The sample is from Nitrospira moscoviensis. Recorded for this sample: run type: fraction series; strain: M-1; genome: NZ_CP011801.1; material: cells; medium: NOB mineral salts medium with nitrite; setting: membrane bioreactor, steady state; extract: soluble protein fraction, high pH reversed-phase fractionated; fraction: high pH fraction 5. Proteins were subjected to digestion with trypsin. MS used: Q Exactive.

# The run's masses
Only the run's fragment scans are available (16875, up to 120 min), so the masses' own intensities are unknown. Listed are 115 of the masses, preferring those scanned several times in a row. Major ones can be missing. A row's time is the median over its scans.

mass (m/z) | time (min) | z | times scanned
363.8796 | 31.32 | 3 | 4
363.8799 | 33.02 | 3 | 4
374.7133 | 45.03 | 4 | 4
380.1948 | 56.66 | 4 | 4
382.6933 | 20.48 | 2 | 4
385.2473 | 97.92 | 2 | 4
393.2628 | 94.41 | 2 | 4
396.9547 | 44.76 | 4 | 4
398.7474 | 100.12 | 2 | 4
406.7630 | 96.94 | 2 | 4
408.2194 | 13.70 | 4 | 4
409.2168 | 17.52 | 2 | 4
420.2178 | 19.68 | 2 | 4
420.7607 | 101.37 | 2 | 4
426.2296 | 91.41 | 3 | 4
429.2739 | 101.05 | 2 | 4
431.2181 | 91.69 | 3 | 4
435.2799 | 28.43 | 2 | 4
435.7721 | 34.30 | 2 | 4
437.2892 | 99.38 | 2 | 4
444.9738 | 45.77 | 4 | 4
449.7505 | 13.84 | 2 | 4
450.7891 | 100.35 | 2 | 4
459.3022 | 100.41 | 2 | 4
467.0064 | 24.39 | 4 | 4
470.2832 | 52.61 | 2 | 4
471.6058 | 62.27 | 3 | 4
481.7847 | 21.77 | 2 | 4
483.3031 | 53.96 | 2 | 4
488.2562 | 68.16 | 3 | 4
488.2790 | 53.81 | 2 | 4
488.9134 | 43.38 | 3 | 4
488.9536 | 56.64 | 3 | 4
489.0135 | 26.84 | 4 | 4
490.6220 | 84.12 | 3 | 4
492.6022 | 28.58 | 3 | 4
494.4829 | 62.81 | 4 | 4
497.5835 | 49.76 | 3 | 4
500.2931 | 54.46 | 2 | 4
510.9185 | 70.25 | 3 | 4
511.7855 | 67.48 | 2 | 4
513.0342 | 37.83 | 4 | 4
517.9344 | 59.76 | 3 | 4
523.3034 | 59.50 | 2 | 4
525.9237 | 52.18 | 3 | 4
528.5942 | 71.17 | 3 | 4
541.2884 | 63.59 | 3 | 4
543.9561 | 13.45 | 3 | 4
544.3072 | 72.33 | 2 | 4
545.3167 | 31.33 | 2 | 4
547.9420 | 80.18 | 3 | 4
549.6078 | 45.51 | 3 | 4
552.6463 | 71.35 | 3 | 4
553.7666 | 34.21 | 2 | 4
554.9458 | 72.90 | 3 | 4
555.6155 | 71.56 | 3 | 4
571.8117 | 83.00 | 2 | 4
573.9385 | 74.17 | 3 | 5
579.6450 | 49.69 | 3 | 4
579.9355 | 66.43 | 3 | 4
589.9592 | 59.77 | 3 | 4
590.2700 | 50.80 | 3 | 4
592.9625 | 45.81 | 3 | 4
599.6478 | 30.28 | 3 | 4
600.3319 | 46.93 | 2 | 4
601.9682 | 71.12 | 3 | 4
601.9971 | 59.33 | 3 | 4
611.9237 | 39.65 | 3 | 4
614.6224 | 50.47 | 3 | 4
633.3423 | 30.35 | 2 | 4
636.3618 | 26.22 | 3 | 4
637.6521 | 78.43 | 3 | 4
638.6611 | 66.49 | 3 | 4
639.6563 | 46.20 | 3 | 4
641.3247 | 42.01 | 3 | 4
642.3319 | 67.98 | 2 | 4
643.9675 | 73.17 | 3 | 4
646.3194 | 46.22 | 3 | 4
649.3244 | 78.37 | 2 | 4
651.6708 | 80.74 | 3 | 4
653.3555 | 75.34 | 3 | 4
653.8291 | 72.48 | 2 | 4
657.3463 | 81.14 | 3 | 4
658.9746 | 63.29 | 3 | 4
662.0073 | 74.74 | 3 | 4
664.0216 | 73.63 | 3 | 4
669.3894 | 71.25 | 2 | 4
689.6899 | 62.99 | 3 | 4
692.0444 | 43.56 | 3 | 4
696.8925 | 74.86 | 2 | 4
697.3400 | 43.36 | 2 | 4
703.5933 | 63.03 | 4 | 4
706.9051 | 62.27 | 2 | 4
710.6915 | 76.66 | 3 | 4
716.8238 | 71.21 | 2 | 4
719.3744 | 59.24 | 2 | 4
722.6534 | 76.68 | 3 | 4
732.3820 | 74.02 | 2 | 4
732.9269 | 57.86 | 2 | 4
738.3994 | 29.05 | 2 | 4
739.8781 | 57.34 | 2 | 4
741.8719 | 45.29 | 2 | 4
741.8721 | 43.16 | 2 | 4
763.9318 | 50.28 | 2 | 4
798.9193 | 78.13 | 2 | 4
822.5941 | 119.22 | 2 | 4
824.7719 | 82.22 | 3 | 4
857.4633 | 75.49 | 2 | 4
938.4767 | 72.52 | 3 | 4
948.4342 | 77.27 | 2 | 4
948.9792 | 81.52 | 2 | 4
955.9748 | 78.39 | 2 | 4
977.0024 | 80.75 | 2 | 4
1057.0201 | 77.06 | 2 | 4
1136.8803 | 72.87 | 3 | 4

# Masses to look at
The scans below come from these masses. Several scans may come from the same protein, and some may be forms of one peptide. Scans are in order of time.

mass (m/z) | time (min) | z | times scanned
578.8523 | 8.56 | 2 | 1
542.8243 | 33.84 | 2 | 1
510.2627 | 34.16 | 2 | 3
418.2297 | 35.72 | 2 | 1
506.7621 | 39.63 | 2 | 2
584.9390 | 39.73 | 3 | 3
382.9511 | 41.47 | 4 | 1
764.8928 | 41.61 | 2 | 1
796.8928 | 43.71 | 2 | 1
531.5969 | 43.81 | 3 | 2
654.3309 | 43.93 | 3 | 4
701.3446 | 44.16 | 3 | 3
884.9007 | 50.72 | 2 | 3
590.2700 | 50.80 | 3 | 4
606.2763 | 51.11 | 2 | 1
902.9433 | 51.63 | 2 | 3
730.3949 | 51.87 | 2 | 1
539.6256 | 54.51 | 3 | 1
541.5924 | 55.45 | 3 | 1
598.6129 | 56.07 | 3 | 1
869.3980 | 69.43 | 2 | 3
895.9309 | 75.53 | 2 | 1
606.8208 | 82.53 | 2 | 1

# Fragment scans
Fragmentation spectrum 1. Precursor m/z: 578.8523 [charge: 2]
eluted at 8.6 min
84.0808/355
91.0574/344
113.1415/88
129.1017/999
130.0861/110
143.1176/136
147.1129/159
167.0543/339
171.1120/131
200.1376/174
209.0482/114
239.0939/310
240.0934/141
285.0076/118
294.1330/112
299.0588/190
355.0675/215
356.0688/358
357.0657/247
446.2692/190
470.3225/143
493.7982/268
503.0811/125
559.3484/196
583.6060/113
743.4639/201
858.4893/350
Peak assignments: 147.1129 y1 +K, 446.2692 y4 +GNK, 559.3484 y5 +L, 743.4639 y7 +AI, 858.4893 y8 +D, 493.7982 y9++ +K, 171.1120 b2 +VA, 129.1017 y1-H2O, 130.0861 y1-NH3, 143.1176 a2, 84.0808 imm. K-NH3
Candidate: VAKDAILGNKK
Confidence: very strong
Other contenders: none found

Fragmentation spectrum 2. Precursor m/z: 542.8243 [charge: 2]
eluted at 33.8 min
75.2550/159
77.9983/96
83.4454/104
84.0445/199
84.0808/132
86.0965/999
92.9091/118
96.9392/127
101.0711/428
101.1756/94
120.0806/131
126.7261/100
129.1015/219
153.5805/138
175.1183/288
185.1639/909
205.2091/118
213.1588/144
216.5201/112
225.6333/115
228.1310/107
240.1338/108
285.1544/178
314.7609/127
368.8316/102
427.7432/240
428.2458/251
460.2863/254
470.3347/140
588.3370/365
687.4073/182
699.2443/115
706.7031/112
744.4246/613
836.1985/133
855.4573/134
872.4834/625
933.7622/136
Peak assignments: 175.1183 y1 +R, 460.2863 y4 +TLA, 588.3370 y5 +Q, 687.4073 y6 +V, 744.4246 y7 +G, 872.4834 y8 +Q, 213.1588 b2 +LV, 855.4573 y8-NH3, 427.7432 y8-H2O++, 428.2458 y8-NH3++, 185.1639 a2, 228.1310 internal VQ, 285.1544 internal VQG, 84.0445 imm. Q-NH3, 86.0965 imm. L/I, 101.0711 imm. Q
Candidate: LVQGVQTLAR
Confidence: very strong
Other contenders: none found

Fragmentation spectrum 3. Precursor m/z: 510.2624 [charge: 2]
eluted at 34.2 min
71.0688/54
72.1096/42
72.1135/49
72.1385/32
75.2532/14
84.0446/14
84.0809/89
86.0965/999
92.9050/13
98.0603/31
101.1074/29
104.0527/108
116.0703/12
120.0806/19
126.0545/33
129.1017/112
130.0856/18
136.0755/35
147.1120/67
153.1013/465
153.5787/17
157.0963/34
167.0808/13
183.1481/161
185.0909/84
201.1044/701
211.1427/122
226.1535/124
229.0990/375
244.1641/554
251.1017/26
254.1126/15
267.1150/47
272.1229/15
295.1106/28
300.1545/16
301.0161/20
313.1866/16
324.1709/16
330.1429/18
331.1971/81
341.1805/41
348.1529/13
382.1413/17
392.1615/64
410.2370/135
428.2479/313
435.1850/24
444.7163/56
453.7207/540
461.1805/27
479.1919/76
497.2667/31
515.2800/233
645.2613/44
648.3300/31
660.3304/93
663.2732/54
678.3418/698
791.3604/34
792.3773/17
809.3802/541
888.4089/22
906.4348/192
Peak assignments: 147.1120 y1 +K, 244.1641 y2 +P, 331.1971 y3 +S, 428.2479 y4 +P, 515.2800 y5 +S, 678.3418 y6 +Y, 809.3802 y7 +M, 906.4348 y8 +P, 453.7207 y8++, 211.1427 b2 +IP, 129.1017 y1-H2O, 130.0856 y1-NH3, 226.1535 y2-H2O, 313.1866 y3-H2O, 410.2370 y4-H2O, 497.2667 y5-H2O, 660.3304 y6-H2O, 444.7163 y8-H2O++, 324.1709 b3-H2O, 183.1481 a2, 157.0963 internal SP-CO, 167.0808 internal SP-H2O, 185.0909 internal SP, 201.1044 internal PM-CO, 229.0990 internal PM, 251.1017 internal YS, 254.1126 internal SPS-H2O, 267.1150 internal MY-CO, 272.1229 internal SPS, 295.1106 internal MY, 330.1429 internal YSP-H2O, 348.1529 internal YSP, 382.1413 internal MYS, 392.1615 internal PMY, 435.1850 internal YSPS, 479.1919 internal PMYS, 663.2732 internal PMYSPS, 84.0809 imm. K-NH3, 86.0965 imm. L/I, 101.1074 imm. K, 104.0527 imm. M, 136.0755 imm. Y
Candidate: IPMYSPSPK
Confidence: very strong
Other contenders: none found

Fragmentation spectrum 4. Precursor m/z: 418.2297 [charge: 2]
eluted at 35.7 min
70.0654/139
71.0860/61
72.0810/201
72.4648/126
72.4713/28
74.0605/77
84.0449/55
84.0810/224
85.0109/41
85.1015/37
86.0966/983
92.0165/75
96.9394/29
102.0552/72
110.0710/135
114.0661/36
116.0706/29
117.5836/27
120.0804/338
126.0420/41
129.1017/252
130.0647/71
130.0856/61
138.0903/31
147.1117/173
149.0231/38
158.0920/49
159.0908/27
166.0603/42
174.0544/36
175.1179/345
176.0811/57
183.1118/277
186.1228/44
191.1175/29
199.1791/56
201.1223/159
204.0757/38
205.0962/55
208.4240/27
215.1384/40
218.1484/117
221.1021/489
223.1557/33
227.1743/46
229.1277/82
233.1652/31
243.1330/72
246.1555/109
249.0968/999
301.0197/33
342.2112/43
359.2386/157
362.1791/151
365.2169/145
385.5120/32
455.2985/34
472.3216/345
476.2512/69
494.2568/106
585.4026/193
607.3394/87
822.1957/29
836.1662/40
Peak assignments: 147.1117 y1 +K, 218.1484 y2 +A, 365.2169 y3 +F, 494.2568 y4 +E, 607.3394 y5 +L, 129.1017 y1-H2O, 130.0856 y1-NH3, 476.2512 y4-H2O, 102.0552 a1, 201.1223 a2, 72.0810 imm. V, 84.0449 imm. E-H2O, 84.0810 imm. K-NH3, 86.0966 imm. L/I, 120.0804 imm. F
Candidate: EVLEFAK
Confidence: very strong
Other contenders: none found

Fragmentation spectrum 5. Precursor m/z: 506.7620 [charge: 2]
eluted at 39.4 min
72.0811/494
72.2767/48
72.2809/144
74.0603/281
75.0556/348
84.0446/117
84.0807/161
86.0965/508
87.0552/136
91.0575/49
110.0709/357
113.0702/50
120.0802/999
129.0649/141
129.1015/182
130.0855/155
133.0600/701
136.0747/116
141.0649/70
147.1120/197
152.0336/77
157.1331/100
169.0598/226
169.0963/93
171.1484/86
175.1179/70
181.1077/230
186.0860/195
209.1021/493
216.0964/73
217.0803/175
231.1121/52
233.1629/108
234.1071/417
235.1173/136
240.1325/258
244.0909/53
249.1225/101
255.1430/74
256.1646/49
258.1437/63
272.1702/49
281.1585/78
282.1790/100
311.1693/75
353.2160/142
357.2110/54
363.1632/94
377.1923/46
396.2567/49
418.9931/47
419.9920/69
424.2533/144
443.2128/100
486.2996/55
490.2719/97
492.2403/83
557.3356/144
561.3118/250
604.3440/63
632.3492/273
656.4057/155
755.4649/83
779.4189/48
Peak assignments: 133.0600 y1 +N, 234.1071 y2 +T, 209.1021 b2 +HA, 377.1923 b4 +PA, 490.2719 b5 +L, 561.3118 b6 +A, 281.1585 b6++, 632.3492 b7 +A, 779.4189 b8 +F, 216.0964 y2-H2O, 217.0803 y2-NH3, 363.1632 y3-H2O, 181.1077 a2, 169.0963 internal AP, 231.1121 internal FT-H2O, 240.1325 internal APA, 249.1225 internal FT, 256.1646 internal ALA, 282.1790 internal PAL, 353.2160 internal APAL, 424.2533 internal PALAA, 74.0603 imm. T, 86.0965 imm. L/I, 87.0552 imm. N, 110.0709 imm. H, 120.0802 imm. F
Candidate: HAPALAAFTN
Confidence: very strong
Other contenders: none found

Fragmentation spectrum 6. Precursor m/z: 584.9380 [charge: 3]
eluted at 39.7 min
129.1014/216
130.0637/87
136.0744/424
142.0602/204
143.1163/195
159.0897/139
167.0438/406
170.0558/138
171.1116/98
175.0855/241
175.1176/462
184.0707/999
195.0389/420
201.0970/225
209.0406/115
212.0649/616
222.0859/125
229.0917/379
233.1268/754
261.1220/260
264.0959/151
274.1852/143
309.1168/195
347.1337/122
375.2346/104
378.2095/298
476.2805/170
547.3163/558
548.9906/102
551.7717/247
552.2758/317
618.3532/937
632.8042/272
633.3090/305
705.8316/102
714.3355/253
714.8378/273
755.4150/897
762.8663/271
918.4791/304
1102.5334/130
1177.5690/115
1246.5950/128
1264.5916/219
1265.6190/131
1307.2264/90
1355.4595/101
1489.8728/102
Peak assignments: 175.1176 y1 +R, 274.1852 y2 +V, 375.2346 y3 +T, 476.2805 y4 +T, 547.3163 y5 +A, 618.3532 y6 +A, 755.4150 y7 +H, 378.2095 y7++, 918.4791 y8 +Y, 1177.5690 y10 +GW(+15.99), 1264.5916 y11 +S, 632.8042 y11++, 714.3355 y12++ +Y, 762.8663 y13++ +P, 229.0917 b2 +NN, 1102.5334 y9-H2O, 551.7717 y9-H2O++, 1246.5950 y11-H2O, 212.0649 b2-NH3, 309.1168 b3-NH3, 201.0970 a2, 233.1268 internal PY-CO, 261.1220 internal PY, 347.1337 internal SGW(+15.99), 136.0744 imm. Y, 159.0897 imm. W, 552.2758 y9-H2O++ M+1, 633.3090 y11++ M+1, 714.8378 y12++ M+1
Candidate: NNPYSGW(+15.99)YHAATTVR
Confidence: moderate
Other contenders: none found

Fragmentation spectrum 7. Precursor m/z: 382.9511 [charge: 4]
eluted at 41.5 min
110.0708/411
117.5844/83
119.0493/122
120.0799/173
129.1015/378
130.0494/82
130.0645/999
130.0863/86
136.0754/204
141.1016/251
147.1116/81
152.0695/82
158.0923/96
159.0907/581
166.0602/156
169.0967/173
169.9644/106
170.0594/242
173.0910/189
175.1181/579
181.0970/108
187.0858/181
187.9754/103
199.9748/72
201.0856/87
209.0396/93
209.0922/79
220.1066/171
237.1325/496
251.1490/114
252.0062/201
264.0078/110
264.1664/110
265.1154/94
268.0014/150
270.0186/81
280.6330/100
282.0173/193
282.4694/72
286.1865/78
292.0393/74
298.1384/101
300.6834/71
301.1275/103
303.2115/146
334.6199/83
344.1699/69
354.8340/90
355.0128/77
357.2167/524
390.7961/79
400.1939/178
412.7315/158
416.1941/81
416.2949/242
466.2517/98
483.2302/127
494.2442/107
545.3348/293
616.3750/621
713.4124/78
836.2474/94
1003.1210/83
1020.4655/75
Peak assignments: 175.1181 y1 +R, 303.2115 y2 +K, 416.2949 y3 +L, 545.3348 y4 +E, 616.3750 y5 +A, 357.2167 y6++ +P, 237.1325 b2 +VH, 400.1939 b3 +Y, 344.1699 b5++ +TW, 158.0923 y1-NH3, 286.1865 y2-NH3, 264.1664 y4-H2O++, 412.7315 y7-H2O++, 483.2302 b4-H2O, 141.1016 internal PA-CO, 169.0967 internal PA, 173.0910 internal AE-CO, 201.0856 internal AE, 265.1154 internal YT, 298.1384 internal EPA, 301.1275 internal HY, 110.0708 imm. H, 136.0754 imm. Y, 159.0907 imm. W
Candidate: VHYTWEPAELKR
Confidence: very strong
Other contenders: none found

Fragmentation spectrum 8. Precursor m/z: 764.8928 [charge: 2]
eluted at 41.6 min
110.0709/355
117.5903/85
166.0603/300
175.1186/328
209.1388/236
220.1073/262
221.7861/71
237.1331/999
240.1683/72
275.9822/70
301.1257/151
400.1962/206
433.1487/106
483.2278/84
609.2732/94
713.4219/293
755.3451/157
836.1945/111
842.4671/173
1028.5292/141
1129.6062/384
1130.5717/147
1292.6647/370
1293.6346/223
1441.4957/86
Same neutral mass as scan 7, at another charge and at about the same time. Recurring here: scan 7's b2, b3 and y1.
Peak assignments: 175.1186 y1 +R, 713.4219 y6, 842.4671 y7 +E, 1129.6062 y9 +TW, 1292.6647 y10 +Y, 237.1331 b2 +VH, 400.1962 b3 +Y, 483.2278 b4-H2O, 209.1388 a2, 301.1257 internal HY, 110.0709 imm. H
Candidate: VHYTWEPAELKR
Confidence: strong
Other contenders: none found

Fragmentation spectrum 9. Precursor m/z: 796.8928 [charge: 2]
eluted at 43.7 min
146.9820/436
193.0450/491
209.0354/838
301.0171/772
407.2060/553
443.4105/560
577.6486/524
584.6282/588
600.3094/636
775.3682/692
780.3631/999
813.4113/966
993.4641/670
Peak assignments: 407.2060 y3 +MTR, 780.3631 y6 +PFE, 993.4641 y9 +AAA, 600.3094 b6, 813.4113 b9 +AAA
Candidate: LGGRTDAAAPFEMTR
Confidence: weak
Other contenders: none found

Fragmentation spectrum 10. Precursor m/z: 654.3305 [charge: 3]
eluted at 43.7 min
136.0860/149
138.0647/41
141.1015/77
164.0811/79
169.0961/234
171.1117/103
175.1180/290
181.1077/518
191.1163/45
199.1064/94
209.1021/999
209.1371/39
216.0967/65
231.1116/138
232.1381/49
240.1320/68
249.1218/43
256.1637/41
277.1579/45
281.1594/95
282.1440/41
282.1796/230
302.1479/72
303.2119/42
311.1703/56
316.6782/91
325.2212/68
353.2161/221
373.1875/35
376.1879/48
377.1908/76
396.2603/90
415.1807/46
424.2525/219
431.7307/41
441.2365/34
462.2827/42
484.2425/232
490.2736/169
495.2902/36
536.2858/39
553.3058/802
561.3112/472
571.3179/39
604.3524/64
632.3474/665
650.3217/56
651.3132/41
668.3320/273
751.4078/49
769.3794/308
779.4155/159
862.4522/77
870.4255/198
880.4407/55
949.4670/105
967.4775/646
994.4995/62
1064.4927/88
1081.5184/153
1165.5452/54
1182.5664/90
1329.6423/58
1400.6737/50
Compared with scan 5, the neutral mass is about 948.46 Da heavier. The peaks in common include scan 5's b2, b4, b5, b6, b6++, b7 and b8. Moved by the same mass: scan 5's y1 to 1081.5184 (y9 here), y2 to 1182.5664 (y10 here).
Peak assignments: 175.1180 y1 +R, 303.2119 y2 +K, 553.3058 y4 +SY, 277.1579 y4++, 668.3320 y5 +N(+0.98), 769.3794 y6 +T, 870.4255 y7 +T, 967.4775 y8 +P, 484.2425 y8++, 1081.5184 y9 +N, 1182.5664 y10 +T, 1329.6423 y11 +F, 1400.6737 y12 +A, 209.1021 b2 +HA, 377.1908 b4 +PA, 490.2736 b5 +L, 561.3112 b6 +A, 281.1594 b6++, 632.3474 b7 +A, 316.6782 b7++, 779.4155 b8 +F, 994.4995 b10 +TN, 650.3217 y5-H2O, 376.1879 y6-H2O++, 949.4670 y8-H2O, 1064.4927 y9-NH3, 1165.5452 y10-NH3, 862.4522 b9-H2O, 431.7307 b9-H2O++, 181.1077 a2, 462.2827 a5, 604.3524 a7, 141.1015 internal AP-CO, 169.0961 internal AP, 171.1117 internal PT-CO, 199.1064 internal PT, 216.0967 internal TN, 231.1116 internal FT-H2O, 240.1320 internal APA, 249.1218 internal FT, 256.1637 internal ALA, 282.1796 internal PAL, 353.2161 internal APAL, 415.1807 internal PTTN(+0.98), 424.2525 internal PALAA, 571.3179 internal PALAAF
Candidate: HAPALAAFTNPTTN(+0.98)SYKR
Confidence: very strong
Other contenders: none found

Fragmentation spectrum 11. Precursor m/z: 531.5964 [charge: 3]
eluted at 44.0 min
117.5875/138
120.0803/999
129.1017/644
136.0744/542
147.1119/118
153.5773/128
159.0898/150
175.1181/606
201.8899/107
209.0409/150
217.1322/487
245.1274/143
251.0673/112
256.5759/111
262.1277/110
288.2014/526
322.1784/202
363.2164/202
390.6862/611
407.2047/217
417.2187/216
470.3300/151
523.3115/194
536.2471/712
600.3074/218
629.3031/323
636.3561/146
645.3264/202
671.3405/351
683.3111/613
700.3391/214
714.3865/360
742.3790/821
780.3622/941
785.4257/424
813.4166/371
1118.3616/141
Peak assignments: 175.1181 y1 +R, 407.2047 y3 +MT, 536.2471 y4 +E, 683.3111 y5 +F, 780.3622 y6 +P, 390.6862 y6++, 600.3074 b6, 671.3405 b7 +A, 742.3790 b8 +A, 813.4166 b9 +A, 714.3865 a8, 785.4257 a9, 217.1322 internal PF-CO, 245.1274 internal PF, 120.0803 imm. F
Candidate: LGGRTDAAAPFEMTR
Confidence: very strong
Other contenders: none found

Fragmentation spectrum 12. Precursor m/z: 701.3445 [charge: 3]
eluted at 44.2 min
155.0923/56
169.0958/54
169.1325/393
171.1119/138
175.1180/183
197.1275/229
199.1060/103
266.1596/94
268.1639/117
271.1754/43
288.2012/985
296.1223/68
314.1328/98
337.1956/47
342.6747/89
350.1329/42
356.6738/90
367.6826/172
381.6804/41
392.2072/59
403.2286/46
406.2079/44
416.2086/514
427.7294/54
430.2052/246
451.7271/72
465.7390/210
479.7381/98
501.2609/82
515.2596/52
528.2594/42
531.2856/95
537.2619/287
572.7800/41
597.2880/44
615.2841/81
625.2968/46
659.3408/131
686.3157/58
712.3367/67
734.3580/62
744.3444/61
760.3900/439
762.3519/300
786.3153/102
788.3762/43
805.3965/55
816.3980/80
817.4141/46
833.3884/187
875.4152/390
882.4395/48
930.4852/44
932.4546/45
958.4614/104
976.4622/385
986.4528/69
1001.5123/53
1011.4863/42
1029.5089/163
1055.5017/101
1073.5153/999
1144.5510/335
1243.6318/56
Peak assignments: 175.1180 y1 +R, 288.2012 y2 +I, 403.2286 y3 +D, 531.2856 y4 +Q, 659.3408 y5 +Q, 760.3900 y6 +T, 875.4152 y7 +D, 976.4622 y8 +T, 1073.5153 y9 +P, 537.2619 y9++, 1144.5510 y10 +A, 572.7800 y10++, 266.1596 b2 +HK, 615.2841 b5 +EGY, 762.3519 b6 +F, 381.6804 b6++, 430.2052 b7++ +P, 479.7381 b8++ +V, 1029.5089 b9 +A, 515.2596 b9++, 271.1754 y2-NH3, 1055.5017 y9-H2O, 528.2594 y9-H2O++, 744.3444 b6-H2O, 734.3580 a6, 1001.5123 a9, 169.0958 internal AP, 169.1325 internal PV-CO, 171.1119 internal VA, 197.1275 internal PV, 199.1060 internal PT, 268.1639 internal PVA, 296.1223 internal PTD-H2O, 314.1328 internal PTD, 350.1329 internal EGY
Candidate: HKEGYFPVAPTDTQQDIR
Confidence: very strong
Other contenders: none found

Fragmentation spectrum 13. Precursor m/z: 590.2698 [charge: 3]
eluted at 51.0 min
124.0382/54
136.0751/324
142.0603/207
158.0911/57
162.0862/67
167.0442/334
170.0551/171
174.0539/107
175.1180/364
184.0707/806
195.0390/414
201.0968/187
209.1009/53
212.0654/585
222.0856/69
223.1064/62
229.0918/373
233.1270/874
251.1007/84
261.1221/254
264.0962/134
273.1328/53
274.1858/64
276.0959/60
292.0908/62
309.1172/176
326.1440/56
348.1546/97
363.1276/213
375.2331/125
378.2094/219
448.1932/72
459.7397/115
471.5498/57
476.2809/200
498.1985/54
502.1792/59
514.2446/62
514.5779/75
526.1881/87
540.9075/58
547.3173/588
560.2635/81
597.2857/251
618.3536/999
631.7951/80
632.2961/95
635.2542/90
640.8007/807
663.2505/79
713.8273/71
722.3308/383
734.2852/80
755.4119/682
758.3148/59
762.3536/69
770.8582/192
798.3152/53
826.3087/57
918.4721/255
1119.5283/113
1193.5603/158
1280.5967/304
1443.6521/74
Peak assignments: 175.1180 y1 +R, 274.1858 y2 +V, 375.2331 y3 +T, 476.2809 y4 +T, 547.3173 y5 +A, 618.3536 y6 +A, 755.4119 y7 +H, 378.2094 y7++, 918.4721 y8 +Y, 459.7397 y8++, 1193.5603 y10 +GW(+31.99), 597.2857 y10++, 1280.5967 y11 +S, 640.8007 y11++, 1443.6521 y12 +Y, 722.3308 y12++, 770.8582 y13++ +P, 514.2446 y13+++, 229.0918 b2 +NN, 326.1440 b3 +P, 158.0911 y1-NH3, 560.2635 y9-NH3++, 631.7951 y11-H2O++, 212.0654 b2-NH3, 309.1172 b3-NH3, 201.0968 a2, 209.1009 internal HA, 223.1064 internal YS-CO, 233.1270 internal PY-CO, 251.1007 internal YS, 261.1221 internal PY, 276.0959 internal GW(+31.99), 348.1546 internal PYS, 363.1276 internal SGW(+31.99), 526.1881 internal YSGW(+31.99), 136.0751 imm. Y, 514.5779 y13+++ M+1, 632.2961 y11-H2O++ M+1
Candidate: NNPYSGW(+31.99)YHAATTVR
Confidence: strong
Other contenders: none found

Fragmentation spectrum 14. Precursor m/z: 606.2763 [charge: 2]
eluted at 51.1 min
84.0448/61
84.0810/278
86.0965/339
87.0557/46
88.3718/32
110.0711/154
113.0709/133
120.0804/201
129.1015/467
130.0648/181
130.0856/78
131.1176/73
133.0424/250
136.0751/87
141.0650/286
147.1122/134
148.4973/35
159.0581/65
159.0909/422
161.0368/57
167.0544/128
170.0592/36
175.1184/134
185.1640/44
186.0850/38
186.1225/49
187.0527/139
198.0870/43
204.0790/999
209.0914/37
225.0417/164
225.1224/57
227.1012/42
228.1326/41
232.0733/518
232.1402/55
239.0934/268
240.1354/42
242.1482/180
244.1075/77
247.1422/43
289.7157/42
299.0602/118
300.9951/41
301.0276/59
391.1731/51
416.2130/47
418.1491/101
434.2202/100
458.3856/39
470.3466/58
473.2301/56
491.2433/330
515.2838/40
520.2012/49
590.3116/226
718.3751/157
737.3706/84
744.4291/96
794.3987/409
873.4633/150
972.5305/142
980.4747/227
Peak assignments: 147.1122 y1 +K, 434.2202 y4 +GTE, 491.2433 y5 +G, 590.3116 y6 +V, 737.3706 y7 +F, 794.3987 y8 +G, 980.4747 y9 +W, 232.0733 b2 +C(+57.02)A, 418.1491 b3 +W, 129.1015 y1-H2O, 130.0856 y1-NH3, 416.2130 y4-H2O, 473.2301 y5-H2O, 133.0424 a1, 204.0790 a2, 244.1075 internal WG, 247.1422 internal FV, 391.1731 internal WGF, 84.0448 imm. E-H2O, 84.0810 imm. K-NH3, 120.0804 imm. F, 159.0909 imm. W
Candidate: C(+57.02)AWGFVGGTEK
Confidence: very strong
Other contenders: none found

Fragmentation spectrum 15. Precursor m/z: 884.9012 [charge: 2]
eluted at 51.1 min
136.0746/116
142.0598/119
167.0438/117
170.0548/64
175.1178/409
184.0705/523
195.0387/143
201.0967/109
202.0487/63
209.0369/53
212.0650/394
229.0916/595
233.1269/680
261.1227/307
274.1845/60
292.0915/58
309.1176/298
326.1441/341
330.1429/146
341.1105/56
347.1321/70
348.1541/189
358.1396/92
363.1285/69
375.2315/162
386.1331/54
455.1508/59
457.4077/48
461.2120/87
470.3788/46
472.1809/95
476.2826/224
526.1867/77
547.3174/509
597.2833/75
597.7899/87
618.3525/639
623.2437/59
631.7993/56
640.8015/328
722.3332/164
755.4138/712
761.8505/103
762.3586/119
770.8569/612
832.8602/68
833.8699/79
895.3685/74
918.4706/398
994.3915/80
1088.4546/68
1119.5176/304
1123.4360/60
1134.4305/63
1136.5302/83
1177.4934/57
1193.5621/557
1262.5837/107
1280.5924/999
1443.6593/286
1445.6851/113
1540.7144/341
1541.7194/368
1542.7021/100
The same neutral mass as scan 13, at another charge and at about the same time. Shared peaks include scan 13's y8, y10, y10++, y11, y11++, y12, y12++ and y13++.
Peak assignments: 175.1178 y1 +R, 274.1845 y2 +V, 375.2315 y3 +T, 476.2826 y4 +T, 547.3174 y5 +A, 618.3525 y6 +A, 755.4138 y7 +H, 918.4706 y8 +Y, 1136.5302 y9 +W(+31.99), 1193.5621 y10 +G, 597.2833 y10++, 1280.5924 y11 +S, 640.8015 y11++, 1443.6593 y12 +Y, 722.3332 y12++, 1540.7144 y13 +P, 770.8569 y13++, 229.0916 b2 +NN, 326.1441 b3 +P, 1119.5176 y9-NH3, 1262.5837 y11-H2O, 631.7993 y11-H2O++, 761.8505 y13-H2O++, 212.0650 b2-NH3, 309.1176 b3-NH3, 472.1809 b4-NH3, 1134.4305 b9-NH3, 201.0967 a2, 233.1269 internal PY-CO, 261.1227 internal PY, 330.1429 internal PYS-H2O, 348.1541 internal PYS, 363.1285 internal SGW(+31.99), 526.1867 internal YSGW(+31.99), 623.2437 internal PYSGW(+31.99), 136.0746 imm. Y, 597.7899 y10++ M+1, 762.3586 y13-H2O++ M+1, 1541.7194 y13 M+1
Candidate: NNPYSGW(+31.99)YHAATTVR
Confidence: strong
Other contenders: none found

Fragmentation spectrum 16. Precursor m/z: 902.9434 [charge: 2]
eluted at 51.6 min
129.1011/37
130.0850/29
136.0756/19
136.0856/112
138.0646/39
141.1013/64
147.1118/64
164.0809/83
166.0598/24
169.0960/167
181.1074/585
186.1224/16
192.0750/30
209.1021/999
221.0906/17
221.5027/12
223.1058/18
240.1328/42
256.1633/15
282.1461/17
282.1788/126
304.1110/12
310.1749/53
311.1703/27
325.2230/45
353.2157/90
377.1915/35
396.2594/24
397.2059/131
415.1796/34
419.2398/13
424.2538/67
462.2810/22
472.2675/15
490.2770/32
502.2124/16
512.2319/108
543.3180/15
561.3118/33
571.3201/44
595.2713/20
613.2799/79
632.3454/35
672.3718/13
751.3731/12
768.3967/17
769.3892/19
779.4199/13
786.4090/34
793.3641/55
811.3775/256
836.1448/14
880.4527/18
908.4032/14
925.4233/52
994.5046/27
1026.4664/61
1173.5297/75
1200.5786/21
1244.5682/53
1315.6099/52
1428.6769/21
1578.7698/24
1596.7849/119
Against scan 10, the neutral mass is about 156.10 Da lighter. Recurring here: that scan's b2, b4, b5, b6, b7, b8 and b10. Shifted by that mass: scan 10's y2 to 147.1118 (y1 here), y4 to 397.2059 (y3 here), y5 to 512.2319 (y4 here), y6 to 613.2799 (y5 here), y8 to 811.3775 (y7 here).
Peak assignments: 147.1118 y1 +K, 310.1749 y2 +Y, 397.2059 y3 +S, 512.2319 y4 +N(+0.98), 613.2799 y5 +T, 811.3775 y7 +PT, 925.4233 y8 +N, 1026.4664 y9 +T, 1173.5297 y10 +F, 1244.5682 y11 +A, 1315.6099 y12 +A, 1596.7849 y15 +PAL, 209.1021 b2 +HA, 377.1915 b4 +PA, 490.2770 b5 +L, 561.3118 b6 +A, 632.3454 b7 +A, 779.4199 b8 +F, 994.5046 b10 +TN, 129.1011 y1-H2O, 130.0850 y1-NH3, 595.2713 y5-H2O, 793.3641 y7-H2O, 908.4032 y8-NH3, 1578.7698 y15-H2O, 472.2675 b5-H2O, 181.1074 a2, 462.2810 a5, 141.1013 internal AP-CO, 169.0960 internal AP, 240.1328 internal APA, 256.1633 internal ALA, 282.1788 internal PAL, 304.1110 internal TN(+0.98)S, 353.2157 internal APAL, 415.1796 internal PTTN(+0.98), 424.2538 internal PALAA, 502.2124 internal PTTN(+0.98)S, 571.3201 internal PALAAF, 136.0756 imm. Y
Candidate: HAPALAAFTNPTTN(+0.98)SYK
Confidence: very strong
Other contenders: none found

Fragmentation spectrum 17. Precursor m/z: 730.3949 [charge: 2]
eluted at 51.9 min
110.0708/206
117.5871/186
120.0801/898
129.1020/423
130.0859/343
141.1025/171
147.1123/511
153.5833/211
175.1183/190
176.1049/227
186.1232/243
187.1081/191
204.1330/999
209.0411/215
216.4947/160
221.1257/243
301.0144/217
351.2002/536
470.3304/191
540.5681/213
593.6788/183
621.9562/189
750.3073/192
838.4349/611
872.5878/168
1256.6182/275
Peak assignments: 147.1123 y1 +K, 204.1330 y2 +G, 351.2002 y3 +F, 838.4349 b8, 129.1020 y1-H2O, 130.0859 y1-NH3, 186.1232 y2-H2O, 187.1081 y2-NH3, 120.0801 imm. F
Candidate: IEGGRIPDVATFGK
Confidence: strong
Other contenders: none found

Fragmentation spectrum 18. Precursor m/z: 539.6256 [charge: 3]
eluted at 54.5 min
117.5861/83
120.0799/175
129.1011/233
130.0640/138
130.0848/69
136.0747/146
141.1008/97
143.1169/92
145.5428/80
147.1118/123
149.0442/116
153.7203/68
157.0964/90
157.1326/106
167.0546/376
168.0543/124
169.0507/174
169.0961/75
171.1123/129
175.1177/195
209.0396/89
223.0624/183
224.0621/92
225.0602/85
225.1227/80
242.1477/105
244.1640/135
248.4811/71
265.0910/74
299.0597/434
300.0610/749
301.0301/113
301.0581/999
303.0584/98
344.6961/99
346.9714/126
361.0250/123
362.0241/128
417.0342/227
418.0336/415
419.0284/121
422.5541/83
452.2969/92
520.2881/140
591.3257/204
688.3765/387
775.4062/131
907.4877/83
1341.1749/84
Peak assignments: 175.1177 y1 +R, 520.2881 y4 +TLM, 591.3257 y5 +A, 688.3765 y6 +P, 344.6961 y6++, 775.4062 y7 +S
Candidate: ETAKEIGISPATLMR
Confidence: strong
Other contenders: none found

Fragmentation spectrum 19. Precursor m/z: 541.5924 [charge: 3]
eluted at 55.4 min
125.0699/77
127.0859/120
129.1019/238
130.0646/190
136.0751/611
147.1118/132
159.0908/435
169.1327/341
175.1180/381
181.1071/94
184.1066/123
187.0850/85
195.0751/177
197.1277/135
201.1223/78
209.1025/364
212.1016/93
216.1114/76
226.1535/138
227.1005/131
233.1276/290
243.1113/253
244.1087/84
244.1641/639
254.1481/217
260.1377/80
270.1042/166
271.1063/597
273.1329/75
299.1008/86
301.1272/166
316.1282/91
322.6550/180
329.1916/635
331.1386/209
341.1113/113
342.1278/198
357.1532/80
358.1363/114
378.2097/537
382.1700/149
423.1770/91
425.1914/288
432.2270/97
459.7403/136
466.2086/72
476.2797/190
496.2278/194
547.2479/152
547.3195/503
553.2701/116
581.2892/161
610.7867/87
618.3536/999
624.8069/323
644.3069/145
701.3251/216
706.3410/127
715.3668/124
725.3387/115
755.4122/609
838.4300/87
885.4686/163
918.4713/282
Relative to scan 13, this peptide measures about 146.03 Da lighter. The peaks in common include that scan's y1, y4, y5, y6, y7, y7++, y8 and y8++.
Peak assignments: 175.1180 y1 +R, 476.2797 y4 +TTV, 547.3195 y5 +A, 618.3536 y6 +A, 755.4122 y7 +H, 378.2097 y7++, 918.4713 y8 +Y, 459.7403 y8++, 581.2892 y10++ +GW, 624.8069 y11++ +S, 706.3410 y12++ +Y, 212.1016 b2 +NP, 195.0751 b2-NH3, 357.1532 b3-H2O, 358.1363 b3-NH3, 184.1066 a2, 181.1071 internal HA-CO, 201.1223 internal TV, 209.1025 internal HA, 216.1114 internal GW-CO, 244.1087 internal GW, 273.1329 internal YH-CO, 301.1272 internal YH, 331.1386 internal SGW, 136.0751 imm. Y, 159.0908 imm. W
Candidate: NPYSGWYHAATTVR
Confidence: very strong
Other contenders: none found

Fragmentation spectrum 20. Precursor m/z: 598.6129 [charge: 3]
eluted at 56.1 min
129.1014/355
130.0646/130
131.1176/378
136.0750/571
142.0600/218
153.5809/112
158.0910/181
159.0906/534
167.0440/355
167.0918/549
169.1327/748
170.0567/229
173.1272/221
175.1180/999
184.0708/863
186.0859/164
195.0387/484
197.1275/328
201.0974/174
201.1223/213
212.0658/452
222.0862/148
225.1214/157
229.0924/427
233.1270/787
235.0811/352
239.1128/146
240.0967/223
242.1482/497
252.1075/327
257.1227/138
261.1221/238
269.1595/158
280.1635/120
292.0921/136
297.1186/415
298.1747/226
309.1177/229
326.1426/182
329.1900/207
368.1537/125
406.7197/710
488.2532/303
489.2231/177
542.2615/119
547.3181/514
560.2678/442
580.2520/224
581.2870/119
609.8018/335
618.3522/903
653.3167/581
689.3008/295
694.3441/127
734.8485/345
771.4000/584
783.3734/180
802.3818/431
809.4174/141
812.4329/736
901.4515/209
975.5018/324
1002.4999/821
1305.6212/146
Relative to scan 15, the neutral mass is about 25.03 Da heavier. The peaks in common include that scan's b2, b3, y1, y5 and y6. Moved by the same mass, divided by the ion's charge: that scan's y10++ to 609.8018, y11 to 1305.6212, y11++ to 653.3167, y12++ to 734.8485, y13++ to 783.3734.
Peak assignments: 175.1180 y1 +R, 547.3181 y5, 618.3522 y6 +A, 812.4329 y7 +H(+57.02), 406.7197 y7++, 975.5018 y8 +Y, 488.2532 y8++, 581.2870 y9++ +W, 609.8018 y10++ +G, 1305.6212 y11 +S, 653.3167 y11++, 734.8485 y12++ +Y, 783.3734 y13++ +P, 229.0924 b2 +NN, 326.1426 b3 +P, 158.0910 y1-NH3, 212.0658 b2-NH3, 309.1177 b3-NH3, 201.0974 a2, 173.1272 internal TV-CO, 201.1223 internal TV, 233.1270 internal PY-CO, 261.1221 internal PY, 136.0750 imm. Y, 159.0906 imm. W
Candidate: NNPYSGWYH(+57.02)AATTVR
Confidence: strong
Other contenders: none found

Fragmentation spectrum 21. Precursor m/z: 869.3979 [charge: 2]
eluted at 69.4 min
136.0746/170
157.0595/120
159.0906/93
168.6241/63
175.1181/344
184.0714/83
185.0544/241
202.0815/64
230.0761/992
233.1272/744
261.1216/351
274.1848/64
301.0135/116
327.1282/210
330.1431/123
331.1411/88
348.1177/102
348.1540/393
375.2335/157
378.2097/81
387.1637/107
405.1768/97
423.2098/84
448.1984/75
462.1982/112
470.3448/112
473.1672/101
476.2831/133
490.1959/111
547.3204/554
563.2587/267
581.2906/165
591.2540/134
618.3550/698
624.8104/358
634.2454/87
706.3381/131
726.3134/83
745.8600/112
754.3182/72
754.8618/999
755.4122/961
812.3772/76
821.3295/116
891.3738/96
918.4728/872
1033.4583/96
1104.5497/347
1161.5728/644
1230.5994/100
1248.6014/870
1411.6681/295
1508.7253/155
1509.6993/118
Against scan 20, the neutral mass is about 56.04 Da lighter. The peaks in common include scan 20's y1, y5 and y6.
Peak assignments: 175.1181 y1 +R, 274.1848 y2 +V, 375.2335 y3 +T, 476.2831 y4 +T, 547.3204 y5 +A, 618.3550 y6 +A, 755.4122 y7 +H, 378.2097 y7++, 918.4728 y8 +Y, 1104.5497 y9 +W, 1161.5728 y10 +G, 581.2906 y10++, 1248.6014 y11 +S, 624.8104 y11++, 1411.6681 y12 +Y, 706.3381 y12++, 1508.7253 y13 +P, 754.8618 y13++, 812.3772 y14++ +N(+0.98), 230.0761 b2 +NN(+0.98), 327.1282 b3 +P, 490.1959 b4 +Y, 634.2454 b6 +SG, 1230.5994 y11-H2O, 745.8600 y13-H2O++, 473.1672 b4-NH3, 202.0815 a2, 462.1982 a4, 233.1272 internal PY-CO, 261.1216 internal PY, 330.1431 internal PYS-H2O, 331.1411 internal SGW, 348.1540 internal PYS, 405.1768 internal PYSG, 591.2540 internal PYSGW, 754.3182 internal PYSGWY, 136.0746 imm. Y, 159.0906 imm. W
Candidate: NN(+0.98)PYSGWYHAATTVR
Confidence: strong
Other contenders: N(+0.98)NPYSGWYHAATTVR - very weak
Same sequence; the site is what is uncertain.

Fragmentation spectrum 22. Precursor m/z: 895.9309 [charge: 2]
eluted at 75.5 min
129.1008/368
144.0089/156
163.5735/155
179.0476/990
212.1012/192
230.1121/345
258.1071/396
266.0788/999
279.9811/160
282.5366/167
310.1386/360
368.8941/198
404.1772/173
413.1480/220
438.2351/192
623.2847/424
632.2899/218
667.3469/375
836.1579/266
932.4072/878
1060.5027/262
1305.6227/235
Peak assignments: 179.0476 y1 +C(+57.02), 266.0788 y2 +S, 413.1480 y3 +F, 623.2847 y5 +PL, 932.4072 y8 +PPD, 1060.5027 y9 +K, 404.1772 b4, 632.2899 b6 +LD, 258.1071 b3-H2O, 212.1012 internal TQ-H2O, 230.1121 internal TQ, 310.1386 internal PPD, 438.2351 internal KPPD, 667.3469 internal PPDPLF
Candidate: SSTQLDVKPPDPLFSC(+57.02)
Confidence: very strong
Other contenders: none found

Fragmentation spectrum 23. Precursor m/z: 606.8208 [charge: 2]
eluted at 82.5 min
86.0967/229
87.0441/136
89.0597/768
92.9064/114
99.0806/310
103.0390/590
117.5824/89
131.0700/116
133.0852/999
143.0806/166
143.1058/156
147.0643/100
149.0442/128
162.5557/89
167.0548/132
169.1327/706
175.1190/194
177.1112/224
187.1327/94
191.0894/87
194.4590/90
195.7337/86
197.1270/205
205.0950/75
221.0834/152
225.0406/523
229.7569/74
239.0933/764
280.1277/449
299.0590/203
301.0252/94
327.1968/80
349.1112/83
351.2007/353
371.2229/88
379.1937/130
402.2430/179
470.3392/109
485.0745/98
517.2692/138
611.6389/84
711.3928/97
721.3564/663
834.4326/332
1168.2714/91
Peak assignments: 175.1190 y1 +R, 402.2430 y3 +IN, 517.2692 y4 +D, 721.3564 y6 +GF, 834.4326 y7 +I, 280.1277 b3 +(-17.03)-QAP, 379.1937 b4 +V, 351.2007 a4, 86.0967 imm. L/I
Candidate: (-17.03)-QAPVIGFDINR
Confidence: very strong
Other contenders: none found

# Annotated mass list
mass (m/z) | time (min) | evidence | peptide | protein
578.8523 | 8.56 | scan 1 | VAKDAILGNKK | hupB
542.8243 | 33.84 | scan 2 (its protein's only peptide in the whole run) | LVQGVQTLAR | lpd (rests on one peptide)
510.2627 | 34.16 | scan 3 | IPMYSPSPK | glnA
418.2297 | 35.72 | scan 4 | EVLEFAK | glnA
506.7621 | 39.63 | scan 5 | HAPALAAFTN | glnA
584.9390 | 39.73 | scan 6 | NNPYSGW(+15.99)YHAATTVR (uncertain) | Uncharacterized protein (A0A0K2GIT2), if the peptide is right
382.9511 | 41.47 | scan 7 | VHYTWEPAELKR | UDP-glucose/GDP-mannose dehydrogenase family protein (A0A0K2GGL3)
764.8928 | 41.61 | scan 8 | VHYTWEPAELKR | UDP-glucose/GDP-mannose dehydrogenase family protein (A0A0K2GGL3)
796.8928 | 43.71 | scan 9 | LGGRTDAAAPFEMTR (uncertain) | Light-independent protochlorophyllide reductase subunit B-like C-terminal domain-containing protein (A0A0K2G743), if the peptide is right
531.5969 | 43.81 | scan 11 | LGGRTDAAAPFEMTR | Light-independent protochlorophyllide reductase subunit B-like C-terminal domain-containing protein (A0A0K2G743)
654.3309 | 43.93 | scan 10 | HAPALAAFTNPTTN(+0.98)SYKR | glnA
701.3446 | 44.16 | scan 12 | HKEGYFPVAPTDTQQDIR | glnA
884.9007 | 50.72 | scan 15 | NNPYSGW(+31.99)YHAATTVR | Uncharacterized protein (A0A0K2GIT2)
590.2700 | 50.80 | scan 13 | NNPYSGW(+31.99)YHAATTVR | Uncharacterized protein (A0A0K2GIT2)
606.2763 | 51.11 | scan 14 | C(+57.02)AWGFVGGTEK | Uncharacterized protein (A0A0K2GIT2)
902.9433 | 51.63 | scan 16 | HAPALAAFTNPTTN(+0.98)SYK | glnA
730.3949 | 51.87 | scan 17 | IEGGRIPDVATFGK | Helix-turn-helix domain protein (A0A0K2GFG3)
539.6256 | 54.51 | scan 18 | ETAKEIGISPATLMR | Helix-turn-helix domain protein (A0A0K2GFG3)
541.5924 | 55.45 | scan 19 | NPYSGWYHAATTVR | Uncharacterized protein (A0A0K2GIT2)
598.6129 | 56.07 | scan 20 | NNPYSGWYH(+57.02)AATTVR | Uncharacterized protein (A0A0K2GIT2)
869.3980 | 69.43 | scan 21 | NN(+0.98)PYSGWYHAATTVR (site uncertain) | Uncharacterized protein (A0A0K2GIT2)
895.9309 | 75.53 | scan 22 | SSTQLDVKPPDPLFSC(+57.02) | Uncharacterized protein (A0A0K2GIT2)
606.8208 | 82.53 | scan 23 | (-17.03)-QAPVIGFDINR | UDP-glucose/GDP-mannose dehydrogenase family protein (A0A0K2GGL3)

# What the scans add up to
- Scans 3, 4, 5, 10, 12 and 16: 6 peptides of Glutamine synthetase (glnA, A0A0K2G9R8). These scans cover residues 5-11, 174-191, 303-320 and 344-352 of its 469 residues.
- Scans 7, 8 and 23: 2 peptides of UDP-glucose/GDP-mannose dehydrogenase family protein (NITMOv2_3370, A0A0K2GGL3). These scans cover residues 28-38 and 64-75 of its 431 residues.
- Scans 13, 14, 15, 19, 20, 21 and 22: 4 peptides of Uncharacterized protein (NITMOv2_4476, A0A0K2GIT2). These scans cover residues 90-131 of its 169 residues. Scan 6 may belong here too.
- Scans 17 and 18: 2 peptides of Helix-turn-helix domain protein (NITMOv2_2937, A0A0K2GFG3). These scans cover residues 24-52 of its 121 residues.